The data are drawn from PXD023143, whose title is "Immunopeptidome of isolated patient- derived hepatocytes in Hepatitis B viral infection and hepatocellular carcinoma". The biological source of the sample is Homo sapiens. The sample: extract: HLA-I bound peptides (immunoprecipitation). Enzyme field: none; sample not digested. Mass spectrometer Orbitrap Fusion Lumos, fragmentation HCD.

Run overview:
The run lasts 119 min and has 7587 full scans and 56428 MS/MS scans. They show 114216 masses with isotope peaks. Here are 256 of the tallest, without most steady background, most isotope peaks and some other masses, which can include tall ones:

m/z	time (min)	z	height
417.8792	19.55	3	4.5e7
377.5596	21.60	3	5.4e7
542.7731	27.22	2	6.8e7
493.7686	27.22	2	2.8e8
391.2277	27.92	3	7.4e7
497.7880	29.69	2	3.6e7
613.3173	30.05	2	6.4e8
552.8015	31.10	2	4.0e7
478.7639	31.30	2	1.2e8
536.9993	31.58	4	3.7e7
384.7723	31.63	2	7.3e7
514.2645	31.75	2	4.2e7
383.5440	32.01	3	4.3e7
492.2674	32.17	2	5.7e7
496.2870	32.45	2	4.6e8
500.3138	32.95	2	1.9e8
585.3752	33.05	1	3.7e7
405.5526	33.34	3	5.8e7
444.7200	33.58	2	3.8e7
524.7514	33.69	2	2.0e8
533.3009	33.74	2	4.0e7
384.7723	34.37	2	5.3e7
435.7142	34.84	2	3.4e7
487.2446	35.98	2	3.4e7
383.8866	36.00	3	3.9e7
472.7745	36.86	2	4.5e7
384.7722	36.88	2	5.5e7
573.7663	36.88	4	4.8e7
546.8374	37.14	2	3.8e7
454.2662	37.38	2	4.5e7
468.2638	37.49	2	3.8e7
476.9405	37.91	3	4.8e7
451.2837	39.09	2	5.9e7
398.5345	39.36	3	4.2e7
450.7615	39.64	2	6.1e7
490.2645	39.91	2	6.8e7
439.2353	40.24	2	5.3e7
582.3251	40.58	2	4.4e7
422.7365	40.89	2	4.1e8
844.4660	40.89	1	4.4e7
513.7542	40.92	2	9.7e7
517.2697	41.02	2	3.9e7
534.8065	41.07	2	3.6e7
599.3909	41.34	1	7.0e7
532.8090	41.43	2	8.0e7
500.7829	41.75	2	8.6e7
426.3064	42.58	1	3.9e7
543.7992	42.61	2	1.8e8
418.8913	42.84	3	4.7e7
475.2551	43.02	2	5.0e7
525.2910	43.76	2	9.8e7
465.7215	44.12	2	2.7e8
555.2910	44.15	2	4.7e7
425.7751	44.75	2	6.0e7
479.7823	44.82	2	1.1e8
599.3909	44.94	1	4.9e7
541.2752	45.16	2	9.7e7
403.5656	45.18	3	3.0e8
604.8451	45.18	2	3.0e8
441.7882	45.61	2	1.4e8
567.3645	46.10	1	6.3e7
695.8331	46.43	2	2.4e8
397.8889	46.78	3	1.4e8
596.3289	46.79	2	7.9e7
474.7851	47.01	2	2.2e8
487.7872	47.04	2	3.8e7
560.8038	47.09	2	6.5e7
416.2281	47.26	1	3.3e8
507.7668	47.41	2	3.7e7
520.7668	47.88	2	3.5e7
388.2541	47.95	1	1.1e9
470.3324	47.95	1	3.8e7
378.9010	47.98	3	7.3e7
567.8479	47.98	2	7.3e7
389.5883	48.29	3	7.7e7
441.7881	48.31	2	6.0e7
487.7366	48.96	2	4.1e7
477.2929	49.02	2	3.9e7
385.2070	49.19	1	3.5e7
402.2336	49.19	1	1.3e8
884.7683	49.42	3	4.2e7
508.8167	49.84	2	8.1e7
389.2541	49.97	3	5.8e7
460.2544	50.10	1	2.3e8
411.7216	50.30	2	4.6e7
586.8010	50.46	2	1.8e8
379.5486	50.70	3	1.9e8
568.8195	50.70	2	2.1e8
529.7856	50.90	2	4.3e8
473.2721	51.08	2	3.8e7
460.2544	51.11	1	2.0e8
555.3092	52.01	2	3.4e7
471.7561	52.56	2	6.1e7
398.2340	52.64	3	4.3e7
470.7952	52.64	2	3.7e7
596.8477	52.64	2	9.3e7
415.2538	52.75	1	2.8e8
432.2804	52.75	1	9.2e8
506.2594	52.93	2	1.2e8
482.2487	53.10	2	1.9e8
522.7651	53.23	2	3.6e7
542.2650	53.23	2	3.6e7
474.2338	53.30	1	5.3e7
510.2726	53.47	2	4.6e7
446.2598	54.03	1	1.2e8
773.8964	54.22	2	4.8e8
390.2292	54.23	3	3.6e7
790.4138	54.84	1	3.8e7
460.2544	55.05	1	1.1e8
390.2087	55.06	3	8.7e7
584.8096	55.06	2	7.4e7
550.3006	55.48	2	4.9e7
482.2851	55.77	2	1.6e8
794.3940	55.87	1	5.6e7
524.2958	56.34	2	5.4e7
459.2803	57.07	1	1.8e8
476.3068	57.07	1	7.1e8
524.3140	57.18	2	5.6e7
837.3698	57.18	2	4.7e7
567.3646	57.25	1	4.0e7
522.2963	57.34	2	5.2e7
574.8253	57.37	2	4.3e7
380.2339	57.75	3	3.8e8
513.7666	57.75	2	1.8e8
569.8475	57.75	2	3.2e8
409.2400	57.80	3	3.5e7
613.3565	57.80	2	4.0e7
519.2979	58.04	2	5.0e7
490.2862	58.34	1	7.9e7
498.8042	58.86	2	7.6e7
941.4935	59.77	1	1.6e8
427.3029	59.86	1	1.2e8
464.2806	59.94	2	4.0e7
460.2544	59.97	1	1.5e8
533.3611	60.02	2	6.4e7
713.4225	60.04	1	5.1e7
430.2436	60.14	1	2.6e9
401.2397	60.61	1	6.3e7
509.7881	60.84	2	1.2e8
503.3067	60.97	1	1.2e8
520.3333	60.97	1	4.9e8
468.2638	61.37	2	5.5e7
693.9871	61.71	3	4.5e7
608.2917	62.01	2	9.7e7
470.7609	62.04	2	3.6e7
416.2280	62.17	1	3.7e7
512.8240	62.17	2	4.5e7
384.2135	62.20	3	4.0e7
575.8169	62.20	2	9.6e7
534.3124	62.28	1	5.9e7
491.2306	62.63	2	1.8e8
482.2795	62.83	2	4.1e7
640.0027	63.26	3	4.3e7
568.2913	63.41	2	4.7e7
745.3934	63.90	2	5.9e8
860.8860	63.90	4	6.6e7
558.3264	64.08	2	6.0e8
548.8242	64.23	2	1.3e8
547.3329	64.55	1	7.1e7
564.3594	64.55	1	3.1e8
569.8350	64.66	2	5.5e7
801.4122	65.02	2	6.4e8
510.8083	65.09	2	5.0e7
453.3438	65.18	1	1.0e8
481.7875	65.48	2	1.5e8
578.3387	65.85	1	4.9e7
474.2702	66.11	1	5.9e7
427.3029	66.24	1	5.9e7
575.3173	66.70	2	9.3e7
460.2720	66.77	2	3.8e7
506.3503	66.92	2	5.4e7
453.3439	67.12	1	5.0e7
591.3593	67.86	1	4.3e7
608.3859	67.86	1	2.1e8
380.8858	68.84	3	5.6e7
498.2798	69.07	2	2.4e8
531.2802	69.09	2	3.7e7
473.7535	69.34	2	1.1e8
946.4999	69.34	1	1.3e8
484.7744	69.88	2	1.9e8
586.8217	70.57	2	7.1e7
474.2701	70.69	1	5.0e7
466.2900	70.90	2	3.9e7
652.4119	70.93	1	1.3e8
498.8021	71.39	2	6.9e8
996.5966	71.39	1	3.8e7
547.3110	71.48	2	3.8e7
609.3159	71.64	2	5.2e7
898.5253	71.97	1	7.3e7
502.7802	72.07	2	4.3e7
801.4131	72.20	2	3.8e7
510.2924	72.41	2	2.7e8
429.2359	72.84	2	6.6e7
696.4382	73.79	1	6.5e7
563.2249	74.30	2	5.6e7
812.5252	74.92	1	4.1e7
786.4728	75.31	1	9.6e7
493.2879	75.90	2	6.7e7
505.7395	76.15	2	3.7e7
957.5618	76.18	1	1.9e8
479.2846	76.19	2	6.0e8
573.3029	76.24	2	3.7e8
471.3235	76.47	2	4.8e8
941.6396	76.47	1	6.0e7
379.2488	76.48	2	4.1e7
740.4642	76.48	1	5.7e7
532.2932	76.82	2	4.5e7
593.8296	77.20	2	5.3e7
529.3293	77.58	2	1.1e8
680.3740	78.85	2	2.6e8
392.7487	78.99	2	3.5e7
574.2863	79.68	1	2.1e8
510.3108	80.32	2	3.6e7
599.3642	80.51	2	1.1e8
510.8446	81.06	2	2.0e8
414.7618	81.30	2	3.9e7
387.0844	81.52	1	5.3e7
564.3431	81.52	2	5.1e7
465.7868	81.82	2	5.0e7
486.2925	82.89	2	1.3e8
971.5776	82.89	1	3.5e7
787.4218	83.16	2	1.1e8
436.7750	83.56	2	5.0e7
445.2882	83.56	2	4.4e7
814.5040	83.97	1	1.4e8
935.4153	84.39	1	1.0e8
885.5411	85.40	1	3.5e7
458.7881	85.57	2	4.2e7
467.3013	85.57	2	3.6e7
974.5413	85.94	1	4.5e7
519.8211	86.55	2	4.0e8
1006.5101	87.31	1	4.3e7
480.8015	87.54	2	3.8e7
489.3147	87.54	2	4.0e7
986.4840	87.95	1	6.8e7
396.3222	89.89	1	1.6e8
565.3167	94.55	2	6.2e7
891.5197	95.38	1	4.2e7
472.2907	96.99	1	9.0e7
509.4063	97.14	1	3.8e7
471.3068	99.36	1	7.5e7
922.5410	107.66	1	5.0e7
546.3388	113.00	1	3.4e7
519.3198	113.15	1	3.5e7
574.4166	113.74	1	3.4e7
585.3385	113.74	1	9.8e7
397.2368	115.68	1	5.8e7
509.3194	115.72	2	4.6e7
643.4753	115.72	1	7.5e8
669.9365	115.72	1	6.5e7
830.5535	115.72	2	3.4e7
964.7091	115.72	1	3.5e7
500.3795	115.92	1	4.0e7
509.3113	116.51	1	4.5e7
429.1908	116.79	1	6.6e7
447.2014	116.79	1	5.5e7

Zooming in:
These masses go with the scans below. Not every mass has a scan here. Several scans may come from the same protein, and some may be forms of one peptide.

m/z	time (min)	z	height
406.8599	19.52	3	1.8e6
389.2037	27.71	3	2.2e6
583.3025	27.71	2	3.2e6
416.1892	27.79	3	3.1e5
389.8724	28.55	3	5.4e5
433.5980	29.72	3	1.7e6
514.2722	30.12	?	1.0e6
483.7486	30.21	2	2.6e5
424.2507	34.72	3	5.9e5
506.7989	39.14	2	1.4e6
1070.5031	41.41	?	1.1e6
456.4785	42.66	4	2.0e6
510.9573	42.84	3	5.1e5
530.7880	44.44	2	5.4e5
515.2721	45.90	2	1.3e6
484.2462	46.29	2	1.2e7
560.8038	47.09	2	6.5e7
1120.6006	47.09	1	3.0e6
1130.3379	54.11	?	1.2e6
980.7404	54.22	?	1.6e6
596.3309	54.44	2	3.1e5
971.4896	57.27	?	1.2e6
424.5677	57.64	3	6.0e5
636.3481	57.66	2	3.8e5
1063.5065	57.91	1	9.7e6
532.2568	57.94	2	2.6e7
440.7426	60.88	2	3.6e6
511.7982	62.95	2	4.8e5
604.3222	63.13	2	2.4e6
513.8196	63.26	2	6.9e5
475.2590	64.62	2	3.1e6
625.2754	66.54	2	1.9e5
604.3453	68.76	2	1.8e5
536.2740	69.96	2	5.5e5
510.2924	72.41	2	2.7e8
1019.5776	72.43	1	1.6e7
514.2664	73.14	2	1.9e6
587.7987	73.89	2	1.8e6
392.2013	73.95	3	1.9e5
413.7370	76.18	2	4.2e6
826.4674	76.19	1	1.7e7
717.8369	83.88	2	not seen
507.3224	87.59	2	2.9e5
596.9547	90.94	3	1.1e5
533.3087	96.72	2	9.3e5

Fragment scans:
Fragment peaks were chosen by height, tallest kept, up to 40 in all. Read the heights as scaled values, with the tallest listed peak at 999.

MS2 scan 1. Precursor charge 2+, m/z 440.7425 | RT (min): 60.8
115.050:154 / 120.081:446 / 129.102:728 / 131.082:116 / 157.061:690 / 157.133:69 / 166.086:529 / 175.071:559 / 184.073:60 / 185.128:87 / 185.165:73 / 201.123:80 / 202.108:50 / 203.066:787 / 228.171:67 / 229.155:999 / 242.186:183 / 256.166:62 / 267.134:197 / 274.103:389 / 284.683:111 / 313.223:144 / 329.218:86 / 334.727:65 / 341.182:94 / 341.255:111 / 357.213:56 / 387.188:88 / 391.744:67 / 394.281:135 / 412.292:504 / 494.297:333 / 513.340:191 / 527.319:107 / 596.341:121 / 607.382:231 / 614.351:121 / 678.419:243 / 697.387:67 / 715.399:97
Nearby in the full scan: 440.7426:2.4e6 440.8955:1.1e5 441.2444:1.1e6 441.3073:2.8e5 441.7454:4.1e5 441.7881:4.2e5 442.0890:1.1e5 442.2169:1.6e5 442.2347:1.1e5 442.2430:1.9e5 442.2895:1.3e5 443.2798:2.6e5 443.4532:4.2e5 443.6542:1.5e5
Peak labels:
120.08: immonium F
157.13: int AL-28
166.09: y1
175.07: a2
185.13: int AL
201.12: int VT
203.07: b2
228.17: int KV
242.19: int LK
267.13: y2
274.10: b3
313.22: int ALK
329.22: int KVT
341.26: int LKV
387.19: b4
412.29: int ALKV
494.30: y4
596.34: b6-18
607.38: y5
614.35: b6
678.42: y6
697.39: b7-18
715.40: b7
Assignment: SDALKVTF
Match confidence: 99%
Runners-up: none close
Source protein: Retrotransposon Gag-like protein 8C (RTL8C, A6ZKI3)

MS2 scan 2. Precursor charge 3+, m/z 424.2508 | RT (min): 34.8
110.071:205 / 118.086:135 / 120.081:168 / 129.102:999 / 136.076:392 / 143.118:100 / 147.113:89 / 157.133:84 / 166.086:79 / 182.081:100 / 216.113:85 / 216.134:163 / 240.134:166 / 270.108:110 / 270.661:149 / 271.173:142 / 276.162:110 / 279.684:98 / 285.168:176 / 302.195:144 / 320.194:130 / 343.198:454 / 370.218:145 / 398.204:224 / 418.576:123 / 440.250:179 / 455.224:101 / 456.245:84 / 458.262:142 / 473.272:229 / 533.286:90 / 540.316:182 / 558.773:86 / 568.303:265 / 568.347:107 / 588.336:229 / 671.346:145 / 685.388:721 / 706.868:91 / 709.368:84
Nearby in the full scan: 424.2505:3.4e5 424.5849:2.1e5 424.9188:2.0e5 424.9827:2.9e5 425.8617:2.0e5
Peak labels:
118.09: y1
240.13: b2-18
270.11: int PGD
285.17: b5-17^2
343.20: y7^2
398.20: int PGDK
418.58: precursor-17^3
455.22: int PGDKG
456.25: b4-17
458.26: int ESKL
473.27: b4
568.35: b5-18
588.34: y6
685.39: y7
Assignment: KESKLPGDKGLV
Match confidence: 90%
Runners-up: none close
Source protein: Calnexin (CANX, P27824)

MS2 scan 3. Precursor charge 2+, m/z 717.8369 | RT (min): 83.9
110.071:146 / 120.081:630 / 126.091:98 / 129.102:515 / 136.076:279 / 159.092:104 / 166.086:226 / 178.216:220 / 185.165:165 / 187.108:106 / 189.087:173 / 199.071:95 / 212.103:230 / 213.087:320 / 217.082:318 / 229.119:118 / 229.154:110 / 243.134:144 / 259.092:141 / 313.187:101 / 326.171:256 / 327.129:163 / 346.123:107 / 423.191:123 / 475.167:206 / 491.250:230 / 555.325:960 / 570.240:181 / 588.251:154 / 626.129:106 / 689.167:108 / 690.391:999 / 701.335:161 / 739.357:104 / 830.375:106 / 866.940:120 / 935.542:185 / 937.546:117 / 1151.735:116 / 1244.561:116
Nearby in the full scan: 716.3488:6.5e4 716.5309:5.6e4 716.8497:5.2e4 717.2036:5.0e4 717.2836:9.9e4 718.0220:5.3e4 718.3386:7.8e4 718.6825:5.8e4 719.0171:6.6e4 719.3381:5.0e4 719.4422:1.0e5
Peak labels:
120.08: immonium F
166.09: y1
189.09: a2
199.07: b2-18
217.08: b2
326.17: int PDL
327.13: int NPD
346.12: b3
475.17: b4
491.25: y4
570.24: b5-18
588.25: b5
701.34: b6
830.38: b7
Assignment: SEEEILENPDLF
Match confidence: 99%
Runners-up: none close
Source protein: Reticulocalbin-2 (RCN2, Q14257)

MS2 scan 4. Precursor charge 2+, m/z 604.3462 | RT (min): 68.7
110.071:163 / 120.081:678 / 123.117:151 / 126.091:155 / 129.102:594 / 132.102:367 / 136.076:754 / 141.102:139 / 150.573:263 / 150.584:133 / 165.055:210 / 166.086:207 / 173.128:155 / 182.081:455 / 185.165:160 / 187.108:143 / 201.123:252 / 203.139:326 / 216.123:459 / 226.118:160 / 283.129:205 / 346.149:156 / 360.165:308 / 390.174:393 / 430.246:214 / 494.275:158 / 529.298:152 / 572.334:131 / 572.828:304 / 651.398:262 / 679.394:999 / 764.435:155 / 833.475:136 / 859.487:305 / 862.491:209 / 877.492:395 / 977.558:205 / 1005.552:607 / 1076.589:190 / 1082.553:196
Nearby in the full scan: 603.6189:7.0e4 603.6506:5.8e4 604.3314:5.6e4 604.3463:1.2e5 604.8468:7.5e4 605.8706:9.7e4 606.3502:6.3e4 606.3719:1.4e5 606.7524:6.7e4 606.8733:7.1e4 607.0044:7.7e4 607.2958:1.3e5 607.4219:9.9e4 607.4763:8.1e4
Peak labels:
120.08: immonium F
132.10: y1
136.08: immonium Y
185.17: a2
203.14: y2
430.25: b7-18^2
494.28: b8-18^2
529.30: y5
651.40: a5
679.39: b5
859.49: b7-18
877.49: b7
977.56: a8
1005.55: b8
1076.59: b9
Assignment: VIRYFPTQAL
Match confidence: 90%
Runners-up: none close
Source protein: ADP/ATP translocase 2 (SLC25A5, P05141) (or a close relative)

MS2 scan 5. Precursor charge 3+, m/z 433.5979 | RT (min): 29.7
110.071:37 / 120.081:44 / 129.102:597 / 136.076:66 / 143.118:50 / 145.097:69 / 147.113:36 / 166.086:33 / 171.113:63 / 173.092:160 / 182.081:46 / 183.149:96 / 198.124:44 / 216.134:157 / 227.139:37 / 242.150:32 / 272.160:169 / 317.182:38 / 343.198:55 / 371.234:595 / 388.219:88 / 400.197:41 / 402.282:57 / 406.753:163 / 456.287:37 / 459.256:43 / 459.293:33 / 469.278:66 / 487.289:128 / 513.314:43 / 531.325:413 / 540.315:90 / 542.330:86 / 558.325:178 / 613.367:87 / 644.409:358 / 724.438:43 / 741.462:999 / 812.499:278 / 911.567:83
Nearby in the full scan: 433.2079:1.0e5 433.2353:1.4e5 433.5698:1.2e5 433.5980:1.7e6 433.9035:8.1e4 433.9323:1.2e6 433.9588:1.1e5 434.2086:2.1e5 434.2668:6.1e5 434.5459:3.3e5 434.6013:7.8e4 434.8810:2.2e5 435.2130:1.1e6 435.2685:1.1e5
Peak labels:
129.10: y1-18
143.12: int AV-28
145.10: int TA-28
147.11: y1
171.11: int AV
173.09: int TA
198.12: b2-18
216.13: b2
242.15: int AVA
272.16: int TAV
317.18: b3
343.20: int TAVA
371.23: y6^2
388.22: b4
402.28: y3
406.75: y7^2
456.29: y8^2
459.29: a5
469.28: b5-18
487.29: b5
513.31: y4-18
531.33: y4
540.32: b6-18
542.33: y10^2
558.33: b6
644.41: y5
724.44: y6-17
741.46: y6
812.50: y7
911.57: y8
Assignment: SKTAVAPIERVK
Match confidence: 99%
Runners-up: none close
Source protein: ADP/ATP translocase 2 (SLC25A5, P05141) (or a close relative)

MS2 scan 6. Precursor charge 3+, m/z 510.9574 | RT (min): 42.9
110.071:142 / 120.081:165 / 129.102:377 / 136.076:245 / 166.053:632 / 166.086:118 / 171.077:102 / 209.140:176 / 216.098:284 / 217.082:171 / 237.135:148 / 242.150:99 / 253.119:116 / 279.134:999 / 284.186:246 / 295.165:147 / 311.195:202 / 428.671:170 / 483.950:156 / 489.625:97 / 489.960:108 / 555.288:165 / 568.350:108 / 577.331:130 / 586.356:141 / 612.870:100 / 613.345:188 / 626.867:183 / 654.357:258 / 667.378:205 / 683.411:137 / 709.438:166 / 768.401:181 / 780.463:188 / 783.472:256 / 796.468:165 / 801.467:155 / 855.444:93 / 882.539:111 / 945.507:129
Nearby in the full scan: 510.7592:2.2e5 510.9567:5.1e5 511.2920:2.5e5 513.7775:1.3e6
Peak labels:
166.05: y1
279.13: y2
489.63: precursor-64^3
489.96: precursor-64^3 M+1
568.35: b5-18
577.33: b11^2
586.36: b5
626.87: b12^2
683.41: b6
945.51: y9
Assignment: KESKLPGDKGLVLM[+15.9949]
Match confidence: 90%
Runners-up: none close
Source protein: Calnexin (CANX, P27824)

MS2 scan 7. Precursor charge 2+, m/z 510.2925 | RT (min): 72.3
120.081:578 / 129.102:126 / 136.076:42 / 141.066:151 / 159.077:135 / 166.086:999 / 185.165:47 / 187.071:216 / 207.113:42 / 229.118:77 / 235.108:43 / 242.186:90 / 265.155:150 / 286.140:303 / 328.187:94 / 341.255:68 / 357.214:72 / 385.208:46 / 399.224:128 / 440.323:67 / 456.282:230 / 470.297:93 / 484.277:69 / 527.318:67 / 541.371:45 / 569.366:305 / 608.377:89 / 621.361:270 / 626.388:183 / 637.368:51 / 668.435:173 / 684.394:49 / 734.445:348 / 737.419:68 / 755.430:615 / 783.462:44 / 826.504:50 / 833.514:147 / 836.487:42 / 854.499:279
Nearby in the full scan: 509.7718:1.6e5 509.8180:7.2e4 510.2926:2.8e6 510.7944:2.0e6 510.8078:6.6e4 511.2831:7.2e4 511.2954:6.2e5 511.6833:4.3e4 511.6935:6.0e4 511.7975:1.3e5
Peak labels:
120.08: immonium F
159.08: a2
166.09: y1
187.07: b2
229.12: int VE
242.19: int LK
265.16: y2
286.14: b3
328.19: int DVL
341.26: int VLK
357.21: int KVE
399.22: b4
440.32: int VLKV
456.28: int DVLK
470.30: int LKVE
527.32: b5
608.38: b6-18
621.36: y5
626.39: b6
734.45: y6
737.42: b7-18
755.43: b7
826.50: a8
833.51: y7
836.49: b8-18
854.50: b8
Assignment: ADVLKVEVF
Match confidence: 99%
Runners-up: none close
Source protein: Eukaryotic translation initiation factor 6 (EIF6, P56537)

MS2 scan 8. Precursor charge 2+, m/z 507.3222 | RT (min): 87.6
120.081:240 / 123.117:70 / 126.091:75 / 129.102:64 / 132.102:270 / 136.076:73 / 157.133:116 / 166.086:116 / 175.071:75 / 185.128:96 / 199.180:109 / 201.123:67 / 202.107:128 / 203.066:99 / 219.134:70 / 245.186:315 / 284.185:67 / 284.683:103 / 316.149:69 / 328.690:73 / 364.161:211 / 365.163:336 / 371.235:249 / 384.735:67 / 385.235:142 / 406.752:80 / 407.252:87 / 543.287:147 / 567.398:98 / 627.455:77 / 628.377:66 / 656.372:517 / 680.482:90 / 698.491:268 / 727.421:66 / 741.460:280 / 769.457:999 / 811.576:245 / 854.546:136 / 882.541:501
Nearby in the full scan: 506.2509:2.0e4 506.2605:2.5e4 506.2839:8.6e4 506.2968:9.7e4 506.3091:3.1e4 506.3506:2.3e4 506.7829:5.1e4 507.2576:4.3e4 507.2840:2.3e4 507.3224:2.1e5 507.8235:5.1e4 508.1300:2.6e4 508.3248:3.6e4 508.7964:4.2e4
Peak labels:
132.10: y1
157.13: int LA-28
175.07: a2
185.13: int LA
203.07: b2
245.19: y2
316.15: b3
328.69: b6^2
385.24: b7^2
543.29: b5
627.46: y5
628.38: a6
656.37: b6
698.49: y6
741.46: a7
769.46: b7
811.58: y7
854.55: a8
882.54: b8
Assignment: SDLARLILL
Match confidence: 99%
Runners-up: none close
Source protein: Probable ribonuclease ZC3H12D (ZC3H12D, A2A288)

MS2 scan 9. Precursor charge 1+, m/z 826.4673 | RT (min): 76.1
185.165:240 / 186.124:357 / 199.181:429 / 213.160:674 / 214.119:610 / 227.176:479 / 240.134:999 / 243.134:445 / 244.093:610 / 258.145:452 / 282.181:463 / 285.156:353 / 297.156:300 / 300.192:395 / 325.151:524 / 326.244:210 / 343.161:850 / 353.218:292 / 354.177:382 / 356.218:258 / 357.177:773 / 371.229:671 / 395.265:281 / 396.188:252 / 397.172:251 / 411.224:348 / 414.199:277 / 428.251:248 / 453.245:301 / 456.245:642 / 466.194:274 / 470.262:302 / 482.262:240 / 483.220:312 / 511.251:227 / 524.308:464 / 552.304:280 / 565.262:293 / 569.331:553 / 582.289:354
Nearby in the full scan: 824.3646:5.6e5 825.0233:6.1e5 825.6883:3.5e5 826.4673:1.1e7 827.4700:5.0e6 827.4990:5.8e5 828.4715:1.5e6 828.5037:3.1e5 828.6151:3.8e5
Peak labels:
240.13: y3-18
258.15: y3
282.18: int LPA
325.15: b4-18
343.16: b4
353.22: y4-18
371.23: y4
395.27: int LLPA
428.25: a5
456.25: b5
569.33: b6
Assignment: TGSPLLPAA
Match confidence: 85%
Runners-up: something else (confidence 15%)

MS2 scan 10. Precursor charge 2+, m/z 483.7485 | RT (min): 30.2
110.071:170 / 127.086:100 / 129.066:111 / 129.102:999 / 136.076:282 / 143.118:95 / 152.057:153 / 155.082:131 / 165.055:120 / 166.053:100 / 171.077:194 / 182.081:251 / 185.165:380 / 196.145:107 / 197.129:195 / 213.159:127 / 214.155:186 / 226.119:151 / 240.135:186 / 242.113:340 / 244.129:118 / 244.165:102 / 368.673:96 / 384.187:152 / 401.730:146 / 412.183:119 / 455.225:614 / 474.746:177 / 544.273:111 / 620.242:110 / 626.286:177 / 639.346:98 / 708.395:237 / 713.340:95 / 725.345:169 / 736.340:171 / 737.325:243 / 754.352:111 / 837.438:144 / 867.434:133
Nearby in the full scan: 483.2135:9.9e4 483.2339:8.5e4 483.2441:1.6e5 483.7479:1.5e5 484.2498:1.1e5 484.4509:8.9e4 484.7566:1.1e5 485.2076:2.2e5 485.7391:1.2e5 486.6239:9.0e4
Peak labels:
136.08: immonium Y
182.08: y1
214.16: a2
474.75: precursor-18^2
639.35: b6-18
725.35: y6
Assignment: QITADKQY
Match confidence: 90%
Runners-up: none close
Source protein: ADP/ATP translocase 2 (SLC25A5, P05141)

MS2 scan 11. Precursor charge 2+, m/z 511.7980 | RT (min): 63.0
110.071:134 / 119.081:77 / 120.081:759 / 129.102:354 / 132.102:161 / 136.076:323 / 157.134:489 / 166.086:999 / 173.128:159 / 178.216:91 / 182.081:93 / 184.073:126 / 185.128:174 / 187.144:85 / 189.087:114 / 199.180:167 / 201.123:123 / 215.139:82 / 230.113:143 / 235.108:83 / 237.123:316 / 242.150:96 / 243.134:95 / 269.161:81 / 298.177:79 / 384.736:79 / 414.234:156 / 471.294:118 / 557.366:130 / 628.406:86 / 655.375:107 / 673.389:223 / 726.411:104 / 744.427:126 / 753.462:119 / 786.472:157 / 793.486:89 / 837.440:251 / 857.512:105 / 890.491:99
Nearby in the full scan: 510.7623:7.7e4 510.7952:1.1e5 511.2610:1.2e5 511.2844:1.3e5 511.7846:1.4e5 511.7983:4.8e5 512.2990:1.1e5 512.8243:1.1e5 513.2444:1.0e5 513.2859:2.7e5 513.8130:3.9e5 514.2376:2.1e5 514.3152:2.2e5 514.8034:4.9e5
Peak labels:
120.08: immonium F
157.13: int LA-28
166.09: y1
185.13: int LA
187.14: int IT-28
215.14: int IT
230.11: b2
237.12: y2
384.74: b7-18^2
471.29: b4
655.38: b6-18
673.39: b6
786.47: b7
793.49: y7
857.51: b8
Assignment: TQKITTLAF
Match confidence: 99%
Runners-up: none close
Source protein: Membrane-bound glycerophospholipid O-acyltransferase 1 (MBOAT1, Q6ZNC8)

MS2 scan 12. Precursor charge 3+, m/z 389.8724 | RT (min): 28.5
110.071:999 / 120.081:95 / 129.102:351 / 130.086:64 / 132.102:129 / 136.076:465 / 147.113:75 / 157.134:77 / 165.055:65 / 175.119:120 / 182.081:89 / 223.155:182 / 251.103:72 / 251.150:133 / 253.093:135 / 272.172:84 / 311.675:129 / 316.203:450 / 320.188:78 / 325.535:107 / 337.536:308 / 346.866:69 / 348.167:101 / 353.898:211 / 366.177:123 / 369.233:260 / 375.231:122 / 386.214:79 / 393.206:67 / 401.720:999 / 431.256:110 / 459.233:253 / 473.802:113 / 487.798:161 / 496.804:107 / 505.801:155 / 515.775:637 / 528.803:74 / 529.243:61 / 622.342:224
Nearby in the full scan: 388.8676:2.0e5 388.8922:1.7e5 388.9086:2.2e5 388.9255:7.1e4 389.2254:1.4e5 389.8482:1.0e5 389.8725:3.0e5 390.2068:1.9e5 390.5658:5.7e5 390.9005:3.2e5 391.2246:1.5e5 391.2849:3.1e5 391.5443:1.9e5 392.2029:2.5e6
Peak labels:
110.07: immonium H
136.08: immonium Y
175.12: y1
223.16: a2
251.15: b2
272.17: y2
311.68: y5-17^2
320.19: y5^2
348.17: b3-18
366.18: b3
386.21: y3
393.21: y6-17^2
401.72: y6^2
459.23: y7^2
515.78: y8^2
529.24: b4
622.34: y5-17
Assignment: HLDYPRNPR
Match confidence: 99%
Runners-up: none close
Source protein: Alpha-mannosidase 2 (MAN2A1, Q16706)

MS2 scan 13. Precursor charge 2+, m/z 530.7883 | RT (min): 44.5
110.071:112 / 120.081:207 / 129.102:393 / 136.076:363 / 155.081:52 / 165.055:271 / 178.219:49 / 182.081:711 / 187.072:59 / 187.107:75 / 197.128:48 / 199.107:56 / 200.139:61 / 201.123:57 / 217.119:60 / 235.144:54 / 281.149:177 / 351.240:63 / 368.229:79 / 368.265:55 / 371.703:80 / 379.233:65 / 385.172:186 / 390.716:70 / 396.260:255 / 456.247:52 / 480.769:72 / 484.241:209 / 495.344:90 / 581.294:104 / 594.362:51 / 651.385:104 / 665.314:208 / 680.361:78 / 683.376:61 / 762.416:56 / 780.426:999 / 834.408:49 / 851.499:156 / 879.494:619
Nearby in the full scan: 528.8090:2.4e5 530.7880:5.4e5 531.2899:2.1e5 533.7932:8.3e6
Peak labels:
136.08: immonium Y
182.08: y1
187.07: int GE
197.13: int PV
199.11: int PT
200.14: b2
281.15: y2
368.27: a4
379.23: b4-17
385.17: int PTGE
390.72: b8^2
396.26: b4
484.24: int PTGEV
581.29: int PVPTGE
594.36: b6
651.39: b7
665.31: y6
762.42: b8-18
780.43: b8
851.50: a9
879.49: b9
Assignment: KAPVPTGEVY
Match confidence: 98%
Runners-up: none close
Source protein: Calnexin (CANX, P27824)

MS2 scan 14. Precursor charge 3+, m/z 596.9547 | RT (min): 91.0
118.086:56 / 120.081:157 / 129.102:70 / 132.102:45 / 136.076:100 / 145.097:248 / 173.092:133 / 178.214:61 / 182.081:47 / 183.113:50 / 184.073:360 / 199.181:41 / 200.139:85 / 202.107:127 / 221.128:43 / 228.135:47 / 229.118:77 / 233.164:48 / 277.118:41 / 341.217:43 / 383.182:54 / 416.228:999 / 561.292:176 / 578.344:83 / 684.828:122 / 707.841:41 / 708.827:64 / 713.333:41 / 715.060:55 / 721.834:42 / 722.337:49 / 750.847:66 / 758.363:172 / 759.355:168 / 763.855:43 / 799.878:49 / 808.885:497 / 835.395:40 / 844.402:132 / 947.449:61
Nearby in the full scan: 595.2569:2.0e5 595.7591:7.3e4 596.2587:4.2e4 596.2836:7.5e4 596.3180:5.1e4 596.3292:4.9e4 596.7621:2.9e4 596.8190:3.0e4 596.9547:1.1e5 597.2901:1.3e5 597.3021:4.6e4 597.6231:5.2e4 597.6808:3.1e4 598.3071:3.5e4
Peak labels: no ion series assigned
Assignment: unknown

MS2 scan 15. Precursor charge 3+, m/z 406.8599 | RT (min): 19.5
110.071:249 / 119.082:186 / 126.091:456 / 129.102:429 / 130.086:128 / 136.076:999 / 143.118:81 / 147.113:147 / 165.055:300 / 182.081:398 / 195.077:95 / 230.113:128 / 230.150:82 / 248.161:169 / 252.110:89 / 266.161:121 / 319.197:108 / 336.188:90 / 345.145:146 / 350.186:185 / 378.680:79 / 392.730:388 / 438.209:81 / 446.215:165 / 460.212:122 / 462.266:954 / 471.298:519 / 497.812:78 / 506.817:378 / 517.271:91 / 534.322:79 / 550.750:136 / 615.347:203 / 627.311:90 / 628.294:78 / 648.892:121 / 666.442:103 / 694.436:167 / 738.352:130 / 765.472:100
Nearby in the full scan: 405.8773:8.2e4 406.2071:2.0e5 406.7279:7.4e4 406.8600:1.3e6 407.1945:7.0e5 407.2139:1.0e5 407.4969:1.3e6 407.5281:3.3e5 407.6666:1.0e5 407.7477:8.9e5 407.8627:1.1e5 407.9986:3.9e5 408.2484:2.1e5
Peak labels:
110.07: immonium H
136.08: immonium Y
182.08: y1
230.11: b2
345.15: y2
438.21: y6^2
550.75: y8-17^2
738.35: y5
Assignment: TQNHHKQYY
Match confidence: 99%
Runners-up: none close
Source protein: Inter-alpha-trypsin inhibitor heavy chain H1 (ITIH1, P19827)

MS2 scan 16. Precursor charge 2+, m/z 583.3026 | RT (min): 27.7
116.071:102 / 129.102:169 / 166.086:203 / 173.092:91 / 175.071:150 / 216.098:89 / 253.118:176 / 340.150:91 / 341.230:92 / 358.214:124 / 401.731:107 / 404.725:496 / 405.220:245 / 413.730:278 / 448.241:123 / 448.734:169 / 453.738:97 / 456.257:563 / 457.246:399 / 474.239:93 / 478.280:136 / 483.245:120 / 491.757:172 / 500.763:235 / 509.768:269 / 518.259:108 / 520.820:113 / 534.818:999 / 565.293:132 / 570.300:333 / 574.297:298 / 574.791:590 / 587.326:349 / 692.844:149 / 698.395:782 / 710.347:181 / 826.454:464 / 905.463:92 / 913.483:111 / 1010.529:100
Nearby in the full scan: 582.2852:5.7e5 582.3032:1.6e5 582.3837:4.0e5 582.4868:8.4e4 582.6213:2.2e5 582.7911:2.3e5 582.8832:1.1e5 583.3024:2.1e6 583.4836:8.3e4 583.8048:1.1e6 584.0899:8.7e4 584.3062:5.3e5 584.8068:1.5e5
Peak labels:
166.09: y1
175.07: int SS
216.10: int QS
253.12: y2
340.15: y3
341.23: b3
404.73: b7-18^2
405.22: b7-17^2
413.73: b7^2
448.24: b8-18^2
448.73: b8-17^2
456.26: b4
457.25: b8^2
491.76: b9-18^2
500.76: b9^2
570.30: b5
574.30: precursor-18^2
574.79: precursor-17^2
698.40: b6
710.35: y6
826.45: b7
913.48: b8
Assignment: RIADNKQSSF
Match confidence: 99%
Runners-up: none close
Source protein: Inter-alpha-trypsin inhibitor heavy chain H1 (ITIH1, P19827)

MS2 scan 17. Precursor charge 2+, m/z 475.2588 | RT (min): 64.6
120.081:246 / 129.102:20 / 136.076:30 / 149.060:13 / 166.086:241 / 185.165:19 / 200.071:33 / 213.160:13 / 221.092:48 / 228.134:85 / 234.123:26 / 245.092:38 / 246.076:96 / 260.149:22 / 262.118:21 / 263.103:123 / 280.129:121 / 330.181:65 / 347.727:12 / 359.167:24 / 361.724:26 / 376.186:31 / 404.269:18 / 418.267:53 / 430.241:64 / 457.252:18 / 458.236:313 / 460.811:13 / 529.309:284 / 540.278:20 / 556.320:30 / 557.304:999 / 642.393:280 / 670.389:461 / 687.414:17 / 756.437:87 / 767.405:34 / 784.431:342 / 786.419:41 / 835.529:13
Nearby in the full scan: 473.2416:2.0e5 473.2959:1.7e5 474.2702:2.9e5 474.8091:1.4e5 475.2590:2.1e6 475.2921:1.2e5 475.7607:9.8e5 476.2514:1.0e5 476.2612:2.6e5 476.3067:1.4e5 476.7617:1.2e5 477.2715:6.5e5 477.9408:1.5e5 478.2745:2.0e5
Peak labels:
120.08: immonium F
166.09: y1
185.17: int VL-28
213.16: int VL
228.13: int LN
262.12: y2-18
263.10: y2-17
280.13: y2
359.17: b3
376.19: y3-17
430.24: a4
458.24: b4
529.31: a5
540.28: b5-17
557.30: b5
642.39: a6
670.39: b6
756.44: a7
767.41: b7-17
784.43: b7
Assignment: RDSVVLNF
Match confidence: 99%
Runners-up: none close
Source protein: Carnitine O-palmitoyltransferase 2, mitochondrial (CPT2, P23786)

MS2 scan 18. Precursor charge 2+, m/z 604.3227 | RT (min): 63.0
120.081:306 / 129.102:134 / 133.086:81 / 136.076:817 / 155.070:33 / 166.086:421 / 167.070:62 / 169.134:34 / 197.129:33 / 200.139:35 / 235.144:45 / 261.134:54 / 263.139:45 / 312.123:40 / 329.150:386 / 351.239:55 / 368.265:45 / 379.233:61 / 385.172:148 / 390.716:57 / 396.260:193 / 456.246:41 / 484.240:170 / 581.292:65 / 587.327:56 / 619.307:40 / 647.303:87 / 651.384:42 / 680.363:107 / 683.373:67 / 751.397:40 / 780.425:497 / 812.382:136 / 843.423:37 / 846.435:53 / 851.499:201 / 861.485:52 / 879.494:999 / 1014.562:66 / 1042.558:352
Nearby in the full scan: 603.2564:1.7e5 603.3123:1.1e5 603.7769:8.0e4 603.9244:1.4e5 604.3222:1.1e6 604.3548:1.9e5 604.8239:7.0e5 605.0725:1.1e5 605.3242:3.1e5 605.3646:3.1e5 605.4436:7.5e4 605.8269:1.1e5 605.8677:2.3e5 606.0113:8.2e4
Relative to scan 13, the neutral mass is about 147.07 Da heavier. Recurring here: that scan's b2, b4, b7, b8, b8^2 and b9. Moved by the same mass: scan 13's y1 to 329.15 (y2 here), y6 to 812.38 (y7 here).
Peak labels:
120.08: immonium F
136.08: immonium Y
166.09: y1
169.13: int PV-28
197.13: int PV
200.14: b2
235.14: int VY-28
263.14: int VY
329.15: y2
368.27: a4
379.23: b4-17
385.17: int PTGE
390.72: b8^2
396.26: b4
484.24: int PTGEV
581.29: int PVPTGE
647.30: int PTGEVY
651.38: b7
780.43: b8
812.38: y7
851.50: a9
861.49: b9-18
879.49: b9
1014.56: a10
1042.56: b10
Assignment: KAPVPTGEVYF
Match confidence: 99%
Runners-up: none close
Source protein: Calnexin (CANX, P27824)

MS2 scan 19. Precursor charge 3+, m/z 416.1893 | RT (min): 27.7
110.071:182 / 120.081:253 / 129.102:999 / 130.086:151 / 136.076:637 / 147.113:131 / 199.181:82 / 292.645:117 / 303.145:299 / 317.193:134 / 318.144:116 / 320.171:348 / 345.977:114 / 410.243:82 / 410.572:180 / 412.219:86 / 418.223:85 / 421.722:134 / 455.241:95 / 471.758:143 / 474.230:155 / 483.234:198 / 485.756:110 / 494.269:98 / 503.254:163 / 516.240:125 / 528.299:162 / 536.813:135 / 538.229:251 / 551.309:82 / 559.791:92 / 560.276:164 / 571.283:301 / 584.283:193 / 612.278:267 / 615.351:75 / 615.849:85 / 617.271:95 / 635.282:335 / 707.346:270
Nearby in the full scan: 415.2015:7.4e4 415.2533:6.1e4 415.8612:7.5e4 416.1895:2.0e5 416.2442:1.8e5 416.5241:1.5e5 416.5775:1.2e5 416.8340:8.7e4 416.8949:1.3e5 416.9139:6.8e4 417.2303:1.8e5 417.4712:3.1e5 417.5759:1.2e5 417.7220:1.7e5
Peak labels:
136.08: immonium Y
303.15: b2-17
318.14: y5^2
320.17: b2
455.24: a3
474.23: y4-64
483.23: b3
538.23: y4
571.28: y5-64
584.28: a4
612.28: b4
617.27: y5-18
635.28: y5
Assignment: YRYEPSREM[+15.9949]
Match confidence: 99%
Runners-up: none close
Source protein: Serine incorporator 1 (SERINC1, Q9NRX5)
Looks chimeric with: AKDVKFGADARA (3+), giving y3 317.19, y5 503.25, y6 560.28, y7 707.35

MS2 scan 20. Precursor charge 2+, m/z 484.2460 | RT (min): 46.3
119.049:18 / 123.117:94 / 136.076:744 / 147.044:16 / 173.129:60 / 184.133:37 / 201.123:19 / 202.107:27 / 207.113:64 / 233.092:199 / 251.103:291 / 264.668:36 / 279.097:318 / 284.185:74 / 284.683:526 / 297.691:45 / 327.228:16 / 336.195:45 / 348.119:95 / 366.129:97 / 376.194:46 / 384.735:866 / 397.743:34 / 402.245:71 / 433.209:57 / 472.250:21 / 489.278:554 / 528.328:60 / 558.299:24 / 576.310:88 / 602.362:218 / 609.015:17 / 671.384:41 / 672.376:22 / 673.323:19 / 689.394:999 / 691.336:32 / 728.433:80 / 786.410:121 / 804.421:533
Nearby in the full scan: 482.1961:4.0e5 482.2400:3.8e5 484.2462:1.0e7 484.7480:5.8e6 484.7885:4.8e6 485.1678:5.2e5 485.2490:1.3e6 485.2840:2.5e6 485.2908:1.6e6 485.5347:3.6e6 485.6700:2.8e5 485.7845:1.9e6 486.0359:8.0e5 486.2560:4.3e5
Peak labels:
136.08: immonium Y
173.13: int SL-28
201.12: int SL
251.10: a2
279.10: b2
336.20: y6-18^2
348.12: b3-18
366.13: b3
402.25: y3
472.25: y4-17
489.28: y4
602.36: y5
671.38: y6-18
689.39: y6
786.41: y7-18
804.42: y7
Assignment: YDSLSNRL
Match confidence: 80%
Runners-up: YDSLLGRSG (confidence 15%)
Different peptides fit this precursor.
Source protein: Ras and Rab interactor 2 (RIN2, Q8WYP3), if the peptide is right

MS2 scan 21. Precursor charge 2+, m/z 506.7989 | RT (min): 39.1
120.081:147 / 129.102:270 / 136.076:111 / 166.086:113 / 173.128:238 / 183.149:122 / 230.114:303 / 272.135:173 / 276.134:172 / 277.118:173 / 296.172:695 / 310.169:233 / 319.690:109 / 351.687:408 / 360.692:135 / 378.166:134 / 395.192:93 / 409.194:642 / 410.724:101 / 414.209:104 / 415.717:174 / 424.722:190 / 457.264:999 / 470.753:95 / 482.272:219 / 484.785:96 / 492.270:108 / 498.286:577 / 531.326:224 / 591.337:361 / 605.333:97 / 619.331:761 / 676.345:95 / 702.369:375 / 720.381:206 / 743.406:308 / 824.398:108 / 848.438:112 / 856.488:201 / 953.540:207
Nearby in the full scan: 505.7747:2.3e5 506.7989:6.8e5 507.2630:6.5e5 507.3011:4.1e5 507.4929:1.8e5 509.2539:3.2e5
Peak labels:
319.69: b5^2
482.27: b4
498.29: precursor-17^2
531.33: y5
743.41: y7
856.49: y8
Assignment: RLPDRVTGV
Match confidence: 99%
Runners-up: none close
Source protein: Inter-alpha-trypsin inhibitor heavy chain H1 (ITIH1, P19827)

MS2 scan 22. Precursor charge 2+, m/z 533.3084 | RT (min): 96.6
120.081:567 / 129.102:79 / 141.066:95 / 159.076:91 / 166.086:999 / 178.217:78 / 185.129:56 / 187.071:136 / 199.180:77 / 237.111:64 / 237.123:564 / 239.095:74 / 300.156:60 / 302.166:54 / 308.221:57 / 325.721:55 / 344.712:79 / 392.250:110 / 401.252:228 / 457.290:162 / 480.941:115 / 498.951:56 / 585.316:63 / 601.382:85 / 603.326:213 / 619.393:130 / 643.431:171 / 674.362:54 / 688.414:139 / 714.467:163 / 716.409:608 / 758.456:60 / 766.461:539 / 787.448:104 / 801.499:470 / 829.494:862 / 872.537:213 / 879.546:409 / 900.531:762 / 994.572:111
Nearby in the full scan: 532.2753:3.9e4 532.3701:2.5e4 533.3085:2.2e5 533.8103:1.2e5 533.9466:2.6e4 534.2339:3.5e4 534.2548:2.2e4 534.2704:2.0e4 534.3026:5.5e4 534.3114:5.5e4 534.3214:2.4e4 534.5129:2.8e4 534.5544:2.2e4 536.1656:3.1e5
Peak labels:
120.08: immonium F
159.08: a2
166.09: y1
185.13: int IA
187.07: b2
237.12: y2
300.16: b3
302.17: b5^2
585.32: b5-18
603.33: b5
619.39: y5
688.41: a6
716.41: b6
766.46: y6
801.50: a7
829.49: b7
872.54: a8
879.55: y7
900.53: b8
994.57: y8
Assignment: ADLFRLIAF
Match confidence: 99%
Runners-up: none close
Source protein: Ras and Rab interactor 2 (RIN2, Q8WYP3)

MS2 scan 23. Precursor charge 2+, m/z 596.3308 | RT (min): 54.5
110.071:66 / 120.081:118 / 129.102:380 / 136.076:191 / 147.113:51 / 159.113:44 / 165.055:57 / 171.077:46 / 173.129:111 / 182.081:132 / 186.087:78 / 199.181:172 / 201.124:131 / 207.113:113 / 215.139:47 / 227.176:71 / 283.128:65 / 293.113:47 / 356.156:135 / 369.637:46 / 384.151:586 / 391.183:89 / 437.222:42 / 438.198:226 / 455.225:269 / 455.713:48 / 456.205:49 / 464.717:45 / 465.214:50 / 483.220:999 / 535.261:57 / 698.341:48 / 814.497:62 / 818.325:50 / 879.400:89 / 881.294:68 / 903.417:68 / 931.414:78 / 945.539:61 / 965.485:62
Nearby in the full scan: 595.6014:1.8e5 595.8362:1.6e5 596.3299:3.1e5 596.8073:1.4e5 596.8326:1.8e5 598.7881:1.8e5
Peak labels:
110.07: immonium H
120.08: immonium F
136.08: immonium Y
182.08: y1
199.18: a2
227.18: b2
283.13: y2
965.49: y8
Assignment: LLNGHFKVTY
Match confidence: 40%
Runners-up: something else (confidence 60%)
Source protein: Inter-alpha-trypsin inhibitor heavy chain H1 (ITIH1, P19827), if the peptide is right

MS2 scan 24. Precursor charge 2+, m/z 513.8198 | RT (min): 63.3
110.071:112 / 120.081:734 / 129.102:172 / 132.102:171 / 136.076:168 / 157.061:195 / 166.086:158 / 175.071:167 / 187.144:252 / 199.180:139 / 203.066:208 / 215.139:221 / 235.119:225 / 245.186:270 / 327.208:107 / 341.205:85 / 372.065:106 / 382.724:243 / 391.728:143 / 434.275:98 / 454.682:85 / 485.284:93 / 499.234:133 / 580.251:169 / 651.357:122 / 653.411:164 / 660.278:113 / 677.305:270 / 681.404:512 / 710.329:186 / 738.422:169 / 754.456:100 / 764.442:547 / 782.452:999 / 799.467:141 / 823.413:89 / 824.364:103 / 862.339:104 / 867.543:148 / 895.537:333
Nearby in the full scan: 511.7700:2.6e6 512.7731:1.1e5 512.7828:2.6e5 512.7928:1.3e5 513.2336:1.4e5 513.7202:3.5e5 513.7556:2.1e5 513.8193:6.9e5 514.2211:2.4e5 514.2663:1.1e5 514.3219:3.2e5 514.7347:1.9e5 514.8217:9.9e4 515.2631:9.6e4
Peak labels:
132.10: y1
245.19: y2
341.21: b6^2
382.72: b7-18^2
391.73: b7^2
485.28: b4
653.41: a6
681.40: b6
754.46: a7
764.44: b7-18
782.45: b7
867.54: a8
895.54: b8
Assignment: IQRSPVTLL
Match confidence: 99%
Runners-up: none close
Source protein: Transportin-3 (TNPO3, Q9Y5L0)

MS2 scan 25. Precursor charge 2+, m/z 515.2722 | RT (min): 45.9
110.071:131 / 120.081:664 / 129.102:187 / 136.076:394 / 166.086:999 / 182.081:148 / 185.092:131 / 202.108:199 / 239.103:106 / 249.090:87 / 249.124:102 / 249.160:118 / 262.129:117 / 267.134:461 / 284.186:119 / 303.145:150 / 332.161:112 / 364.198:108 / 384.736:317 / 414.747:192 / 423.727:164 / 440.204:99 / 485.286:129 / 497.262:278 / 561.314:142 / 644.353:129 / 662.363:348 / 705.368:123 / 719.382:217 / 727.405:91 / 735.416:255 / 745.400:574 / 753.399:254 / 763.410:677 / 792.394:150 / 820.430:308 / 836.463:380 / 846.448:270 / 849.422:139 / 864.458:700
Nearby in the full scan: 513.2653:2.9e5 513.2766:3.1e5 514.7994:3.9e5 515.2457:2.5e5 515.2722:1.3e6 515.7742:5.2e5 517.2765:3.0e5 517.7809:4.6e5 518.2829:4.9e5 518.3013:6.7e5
Peak labels:
120.08: immonium F
136.08: immonium Y
166.09: y1
249.12: y2-18
249.16: a2
267.13: y2
423.73: b8-18^2
561.31: b5
644.35: b6-18
662.36: b6
735.42: a7
745.40: b7-18
763.41: b7
836.46: a8
846.45: b8-18
864.46: b8
Assignment: YIRGATTTF
Match confidence: 99%
Runners-up: none close
Source protein: Dermatopontin (DPT, Q07507)

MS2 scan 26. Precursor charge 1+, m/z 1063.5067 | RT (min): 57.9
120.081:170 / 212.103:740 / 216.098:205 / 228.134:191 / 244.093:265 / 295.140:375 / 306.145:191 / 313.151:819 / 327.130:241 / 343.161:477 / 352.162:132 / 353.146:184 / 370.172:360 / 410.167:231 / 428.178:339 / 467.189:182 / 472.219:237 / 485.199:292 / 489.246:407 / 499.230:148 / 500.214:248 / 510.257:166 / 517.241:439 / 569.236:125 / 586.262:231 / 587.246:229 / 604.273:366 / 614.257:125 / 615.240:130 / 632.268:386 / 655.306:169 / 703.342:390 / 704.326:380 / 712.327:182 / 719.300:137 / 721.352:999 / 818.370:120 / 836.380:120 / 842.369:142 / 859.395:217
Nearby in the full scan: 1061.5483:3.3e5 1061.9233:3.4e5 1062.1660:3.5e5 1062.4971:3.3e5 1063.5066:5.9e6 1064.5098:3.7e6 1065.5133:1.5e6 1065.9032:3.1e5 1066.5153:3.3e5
Peak labels:
120.08: immonium F
228.13: b2
295.14: int PNT-18
306.15: int TGF
313.15: int PNT
327.13: int DPN
343.16: b3
370.17: int PNTG
428.18: int DPNT
510.26: y5
517.24: int PNTGF
604.27: int PNTGFS
655.31: b6
703.34: y7-18
704.33: y7-17
712.33: b7
721.35: y7
818.37: y8-18
836.38: y8
842.37: b8-17
859.40: b8
Assignment: VQDPNTGFSV
Match confidence: 99%
Runners-up: none close
Source protein: Inter-alpha-trypsin inhibitor heavy chain H1 (ITIH1, P19827)

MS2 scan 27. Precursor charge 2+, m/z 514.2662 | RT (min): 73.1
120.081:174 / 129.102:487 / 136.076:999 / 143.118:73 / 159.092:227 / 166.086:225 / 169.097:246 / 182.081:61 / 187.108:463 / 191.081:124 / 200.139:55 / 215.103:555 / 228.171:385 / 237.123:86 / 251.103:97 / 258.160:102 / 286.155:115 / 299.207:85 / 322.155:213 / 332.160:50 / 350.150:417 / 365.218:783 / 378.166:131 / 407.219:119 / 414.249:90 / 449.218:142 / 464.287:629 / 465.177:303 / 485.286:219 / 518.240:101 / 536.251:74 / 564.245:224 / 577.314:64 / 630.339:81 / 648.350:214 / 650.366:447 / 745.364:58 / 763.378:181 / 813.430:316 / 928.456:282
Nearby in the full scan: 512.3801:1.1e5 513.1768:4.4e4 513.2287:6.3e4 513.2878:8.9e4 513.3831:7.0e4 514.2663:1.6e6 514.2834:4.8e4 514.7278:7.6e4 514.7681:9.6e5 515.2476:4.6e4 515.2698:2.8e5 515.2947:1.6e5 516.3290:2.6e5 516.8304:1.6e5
Peak labels:
120.08: immonium F
136.08: immonium Y
159.09: immonium W
166.09: y1
187.11: a2
200.14: int KA
215.10: b2
228.17: int VK
237.12: y2
258.16: int WV-28
286.16: int WV
299.21: int VKA
322.16: int YW-28
350.15: int YW
365.22: y3
378.17: b3
407.22: y6^2
414.25: int WVK
449.22: int YWV
464.29: y4
465.18: int DYW
485.29: int WVKA
536.25: a4
564.25: b4
577.31: int YWVK
650.37: y5
813.43: y6
928.46: y7
Assignment: VDYWVKAF
Match confidence: 99%
Runners-up: none close
Source protein: Thioredoxin-interacting protein (TXNIP, Q9H3M7)

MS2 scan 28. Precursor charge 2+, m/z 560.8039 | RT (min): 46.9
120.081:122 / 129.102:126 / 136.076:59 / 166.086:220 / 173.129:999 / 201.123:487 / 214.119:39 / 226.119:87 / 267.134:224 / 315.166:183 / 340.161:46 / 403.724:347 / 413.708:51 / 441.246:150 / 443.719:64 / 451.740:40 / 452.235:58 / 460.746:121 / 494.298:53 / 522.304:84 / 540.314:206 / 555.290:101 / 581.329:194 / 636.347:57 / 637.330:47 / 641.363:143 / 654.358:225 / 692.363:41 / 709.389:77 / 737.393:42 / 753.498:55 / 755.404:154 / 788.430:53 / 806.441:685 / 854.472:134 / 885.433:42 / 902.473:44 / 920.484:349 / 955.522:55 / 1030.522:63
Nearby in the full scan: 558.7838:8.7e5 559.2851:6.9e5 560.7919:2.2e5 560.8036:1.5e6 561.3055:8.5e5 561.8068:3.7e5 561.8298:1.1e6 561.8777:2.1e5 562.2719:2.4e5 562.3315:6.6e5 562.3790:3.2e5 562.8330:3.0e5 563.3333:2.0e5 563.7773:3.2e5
Peak labels:
120.08: immonium F
166.09: y1
173.13: a2
201.12: b2
214.12: int VN
226.12: int PQ
267.13: y2
315.17: b3
340.16: int NPQ
403.72: y7^2
441.25: int PQSK
451.74: y8-18^2
452.24: y8-17^2
460.75: y8^2
494.30: y4
540.31: int PQSKV
581.33: y5
641.36: int PQSKVT
692.36: y6-17
709.39: y6
737.39: b7-18
755.40: b7
788.43: y7-18
806.44: y7
854.47: b8
902.47: y8-18
920.48: y8
955.52: b9
Assignment: TVNPQSKVTF
Match confidence: 99%
Runners-up: none close
Source protein: Inter-alpha-trypsin inhibitor heavy chain H1 (ITIH1, P19827)

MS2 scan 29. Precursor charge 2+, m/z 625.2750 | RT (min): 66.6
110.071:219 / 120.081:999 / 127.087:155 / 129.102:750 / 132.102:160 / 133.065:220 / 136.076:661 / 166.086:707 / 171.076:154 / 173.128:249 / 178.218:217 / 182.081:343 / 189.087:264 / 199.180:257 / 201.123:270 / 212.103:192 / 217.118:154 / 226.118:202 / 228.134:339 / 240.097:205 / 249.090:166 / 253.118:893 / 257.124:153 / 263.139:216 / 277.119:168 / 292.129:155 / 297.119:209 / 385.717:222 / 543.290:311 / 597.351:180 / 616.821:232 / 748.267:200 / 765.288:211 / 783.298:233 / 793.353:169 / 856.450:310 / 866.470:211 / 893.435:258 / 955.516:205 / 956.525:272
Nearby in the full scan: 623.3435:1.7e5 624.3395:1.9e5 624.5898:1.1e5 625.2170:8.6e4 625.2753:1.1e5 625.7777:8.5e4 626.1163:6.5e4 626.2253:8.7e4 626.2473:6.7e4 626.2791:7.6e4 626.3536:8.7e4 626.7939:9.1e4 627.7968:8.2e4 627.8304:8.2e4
Peak labels:
120.08: immonium F
136.08: immonium Y
166.09: y1
240.10: b2-17
253.12: y2
257.12: b2
765.29: b6-18
783.30: b6
Assignment: QQYDM[+15.9949]TLTSF
Match confidence: 90%
Runners-up: none close
Source protein: Tetratricopeptide repeat protein 8 (TTC8, Q8TAM2)

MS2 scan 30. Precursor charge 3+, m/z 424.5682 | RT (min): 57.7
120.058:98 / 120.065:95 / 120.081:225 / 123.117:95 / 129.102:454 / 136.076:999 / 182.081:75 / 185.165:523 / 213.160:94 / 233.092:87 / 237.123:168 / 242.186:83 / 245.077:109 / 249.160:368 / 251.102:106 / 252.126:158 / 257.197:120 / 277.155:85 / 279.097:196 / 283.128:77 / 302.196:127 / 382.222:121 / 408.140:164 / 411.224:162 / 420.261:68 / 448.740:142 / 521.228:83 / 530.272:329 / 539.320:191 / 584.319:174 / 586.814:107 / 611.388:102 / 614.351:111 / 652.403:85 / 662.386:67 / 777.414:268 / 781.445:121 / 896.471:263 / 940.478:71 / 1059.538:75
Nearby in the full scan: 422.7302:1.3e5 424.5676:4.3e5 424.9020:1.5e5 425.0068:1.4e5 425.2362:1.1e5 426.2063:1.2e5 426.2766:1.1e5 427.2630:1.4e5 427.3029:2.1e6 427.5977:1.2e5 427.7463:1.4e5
Peak labels:
120.07: y1
136.08: immonium Y
185.17: a2
213.16: b2
242.19: int IK
245.08: int DE
249.16: int LY-28
251.10: int YD-28
257.20: int KK
277.16: int LY
279.10: int YD
283.13: y2
382.22: y6-18^2
408.14: int YDE
411.22: y3
420.26: int KKY
448.74: y7^2
521.23: int LYDE
530.27: y8^2
539.32: y4
586.81: y9^2
652.40: y5
781.45: y6
896.47: y7
1059.54: y8
Assignment: VLYDEIKKYT
Match confidence: 99%
Runners-up: none close
Source protein: ADP/ATP translocase 2 (SLC25A5, P05141)

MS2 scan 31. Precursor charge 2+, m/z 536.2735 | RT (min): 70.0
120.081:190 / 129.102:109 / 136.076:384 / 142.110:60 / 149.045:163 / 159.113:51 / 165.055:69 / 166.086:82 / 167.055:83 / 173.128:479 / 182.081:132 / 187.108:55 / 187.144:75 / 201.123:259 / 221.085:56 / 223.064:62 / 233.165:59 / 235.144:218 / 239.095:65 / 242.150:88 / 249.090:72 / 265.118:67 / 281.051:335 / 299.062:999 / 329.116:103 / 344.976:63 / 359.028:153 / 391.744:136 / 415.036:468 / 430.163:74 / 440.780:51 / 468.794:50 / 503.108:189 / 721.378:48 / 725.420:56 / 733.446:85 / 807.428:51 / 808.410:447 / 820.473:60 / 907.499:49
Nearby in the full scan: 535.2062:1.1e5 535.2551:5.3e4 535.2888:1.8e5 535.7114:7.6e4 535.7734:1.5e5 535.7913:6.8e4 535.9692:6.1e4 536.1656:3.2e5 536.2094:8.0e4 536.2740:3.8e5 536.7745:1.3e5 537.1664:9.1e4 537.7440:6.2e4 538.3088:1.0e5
Peak labels:
136.08: immonium Y
173.13: a2
182.08: y1
201.12: b2
265.12: y2-64
329.12: y2
430.16: y3
725.42: b7-18
807.43: y7-64
Assignment: TVIQSLTM[+15.9949]Y
Match confidence: 99%
Runners-up: none close
Source protein: Symplekin (SYMPK, Q92797)

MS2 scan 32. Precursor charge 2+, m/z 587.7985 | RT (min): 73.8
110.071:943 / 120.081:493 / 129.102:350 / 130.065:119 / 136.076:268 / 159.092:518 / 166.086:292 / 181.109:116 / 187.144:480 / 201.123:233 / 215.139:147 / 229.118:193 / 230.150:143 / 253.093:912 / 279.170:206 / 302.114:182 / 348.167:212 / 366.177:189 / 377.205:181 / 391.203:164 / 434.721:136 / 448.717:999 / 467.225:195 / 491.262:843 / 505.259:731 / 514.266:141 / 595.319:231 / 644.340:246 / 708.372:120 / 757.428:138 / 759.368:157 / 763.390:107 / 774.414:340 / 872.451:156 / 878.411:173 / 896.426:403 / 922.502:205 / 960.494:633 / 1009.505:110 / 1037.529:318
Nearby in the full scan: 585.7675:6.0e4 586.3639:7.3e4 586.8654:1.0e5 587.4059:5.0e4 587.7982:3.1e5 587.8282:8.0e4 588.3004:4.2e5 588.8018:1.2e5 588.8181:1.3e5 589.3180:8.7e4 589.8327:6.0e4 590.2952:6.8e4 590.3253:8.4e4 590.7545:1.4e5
Peak labels:
110.07: immonium H
120.08: immonium F
159.09: immonium W
166.09: y1
187.14: int LT-28
201.12: int DL-28
215.14: int LT
229.12: int DL
230.15: int TK
253.09: b2
279.17: y2
302.11: int WD
348.17: b3-18
366.18: b3
391.20: b6^2
448.72: b7^2
467.23: b4
505.26: b8^2
595.32: b5
708.37: y5
763.39: b6-18
878.41: b7-18
896.43: b7
922.50: y7
1009.51: b8
1037.53: y8
Assignment: HDLTKWDLF
Match confidence: 99%
Runners-up: none close
Source protein: Cohesin subunit SA-1 (STAG1, Q8WVM7)

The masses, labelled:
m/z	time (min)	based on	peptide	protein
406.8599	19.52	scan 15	TQNHHKQYY	ITIH1
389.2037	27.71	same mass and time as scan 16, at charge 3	RIADNKQSSF	ITIH1
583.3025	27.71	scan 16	RIADNKQSSF	ITIH1
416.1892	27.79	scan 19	YRYEPSREM[+15.9949]	SERINC1
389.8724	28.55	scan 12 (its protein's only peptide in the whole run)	HLDYPRNPR	MAN2A1 (rests on one peptide)
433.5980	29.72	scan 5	SKTAVAPIERVK	SLC25A5 (or a close relative)
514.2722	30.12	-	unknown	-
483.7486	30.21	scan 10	QITADKQY	SLC25A5
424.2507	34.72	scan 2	KESKLPGDKGLV	CANX
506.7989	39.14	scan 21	RLPDRVTGV	ITIH1
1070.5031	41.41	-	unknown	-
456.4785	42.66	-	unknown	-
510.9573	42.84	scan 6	KESKLPGDKGLVLM[+15.9949]	CANX
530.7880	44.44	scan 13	KAPVPTGEVY	CANX
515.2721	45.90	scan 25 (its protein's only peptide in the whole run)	YIRGATTTF	DPT (rests on one peptide)
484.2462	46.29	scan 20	YDSLSNRL (uncertain)	RIN2, if the peptide is right
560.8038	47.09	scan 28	TVNPQSKVTF	ITIH1
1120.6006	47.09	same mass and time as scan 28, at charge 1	TVNPQSKVTF	ITIH1
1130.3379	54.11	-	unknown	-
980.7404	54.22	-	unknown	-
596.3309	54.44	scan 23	LLNGHFKVTY (only a guess)	ITIH1, if the peptide is right
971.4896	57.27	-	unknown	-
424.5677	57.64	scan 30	VLYDEIKKYT	SLC25A5
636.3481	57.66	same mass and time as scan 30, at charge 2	VLYDEIKKYT	SLC25A5
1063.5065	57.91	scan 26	VQDPNTGFSV	ITIH1
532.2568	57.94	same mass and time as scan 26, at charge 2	VQDPNTGFSV	ITIH1
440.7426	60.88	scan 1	SDALKVTF	RTL8C
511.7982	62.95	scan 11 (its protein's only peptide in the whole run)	TQKITTLAF	MBOAT1 (rests on one peptide)
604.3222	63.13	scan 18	KAPVPTGEVYF	CANX
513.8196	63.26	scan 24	IQRSPVTLL	TNPO3
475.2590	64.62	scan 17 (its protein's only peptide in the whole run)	RDSVVLNF	CPT2 (rests on one peptide)
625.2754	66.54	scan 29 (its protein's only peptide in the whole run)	QQYDM[+15.9949]TLTSF	TTC8 (rests on one peptide)
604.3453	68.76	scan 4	VIRYFPTQAL	SLC25A5 (or a close relative)
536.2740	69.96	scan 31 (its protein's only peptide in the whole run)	TVIQSLTM[+15.9949]Y	SYMPK (rests on one peptide)
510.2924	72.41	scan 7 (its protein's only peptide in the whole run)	ADVLKVEVF	EIF6 (rests on one peptide)
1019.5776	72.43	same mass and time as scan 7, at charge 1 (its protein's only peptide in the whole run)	ADVLKVEVF	EIF6 (rests on one peptide)
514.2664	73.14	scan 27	VDYWVKAF	TXNIP
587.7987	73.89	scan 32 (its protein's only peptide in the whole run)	HDLTKWDLF	STAG1 (rests on one peptide)
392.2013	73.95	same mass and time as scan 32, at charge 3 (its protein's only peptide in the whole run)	HDLTKWDLF	STAG1 (rests on one peptide)
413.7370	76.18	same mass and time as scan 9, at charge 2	TGSPLLPAA	-
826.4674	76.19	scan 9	TGSPLLPAA	-
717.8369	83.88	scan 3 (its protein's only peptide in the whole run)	SEEEILENPDLF	RCN2 (rests on one peptide)
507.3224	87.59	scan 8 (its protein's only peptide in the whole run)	SDLARLILL	ZC3H12D (rests on one peptide)
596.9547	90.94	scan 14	unknown	-
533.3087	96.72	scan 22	ADLFRLIAF	RIN2

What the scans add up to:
- Scans 2, 6, 13 and 18: 4 peptides of Calnexin (CANX, P27824). These scans cover residues 61-71 and 110-123 of its 592 residues.
- Scans 4, 5, 10 and 30: 4 peptides of ADP/ATP translocase 2 (SLC25A5, P05141). These scans cover residues 22-33, 44-51, 78-87 and 289-298 of its 298 residues. 2 of the peptides could also come from a close relative.
- Scans 15, 16, 21, 26 and 28: 5 peptides of Inter-alpha-trypsin inhibitor heavy chain H1 (ITIH1, P19827). These scans cover residues 151-160, 496-504, 514-523, 661-669 and 701-710 of its 911 residues. Scan 23 may belong here too.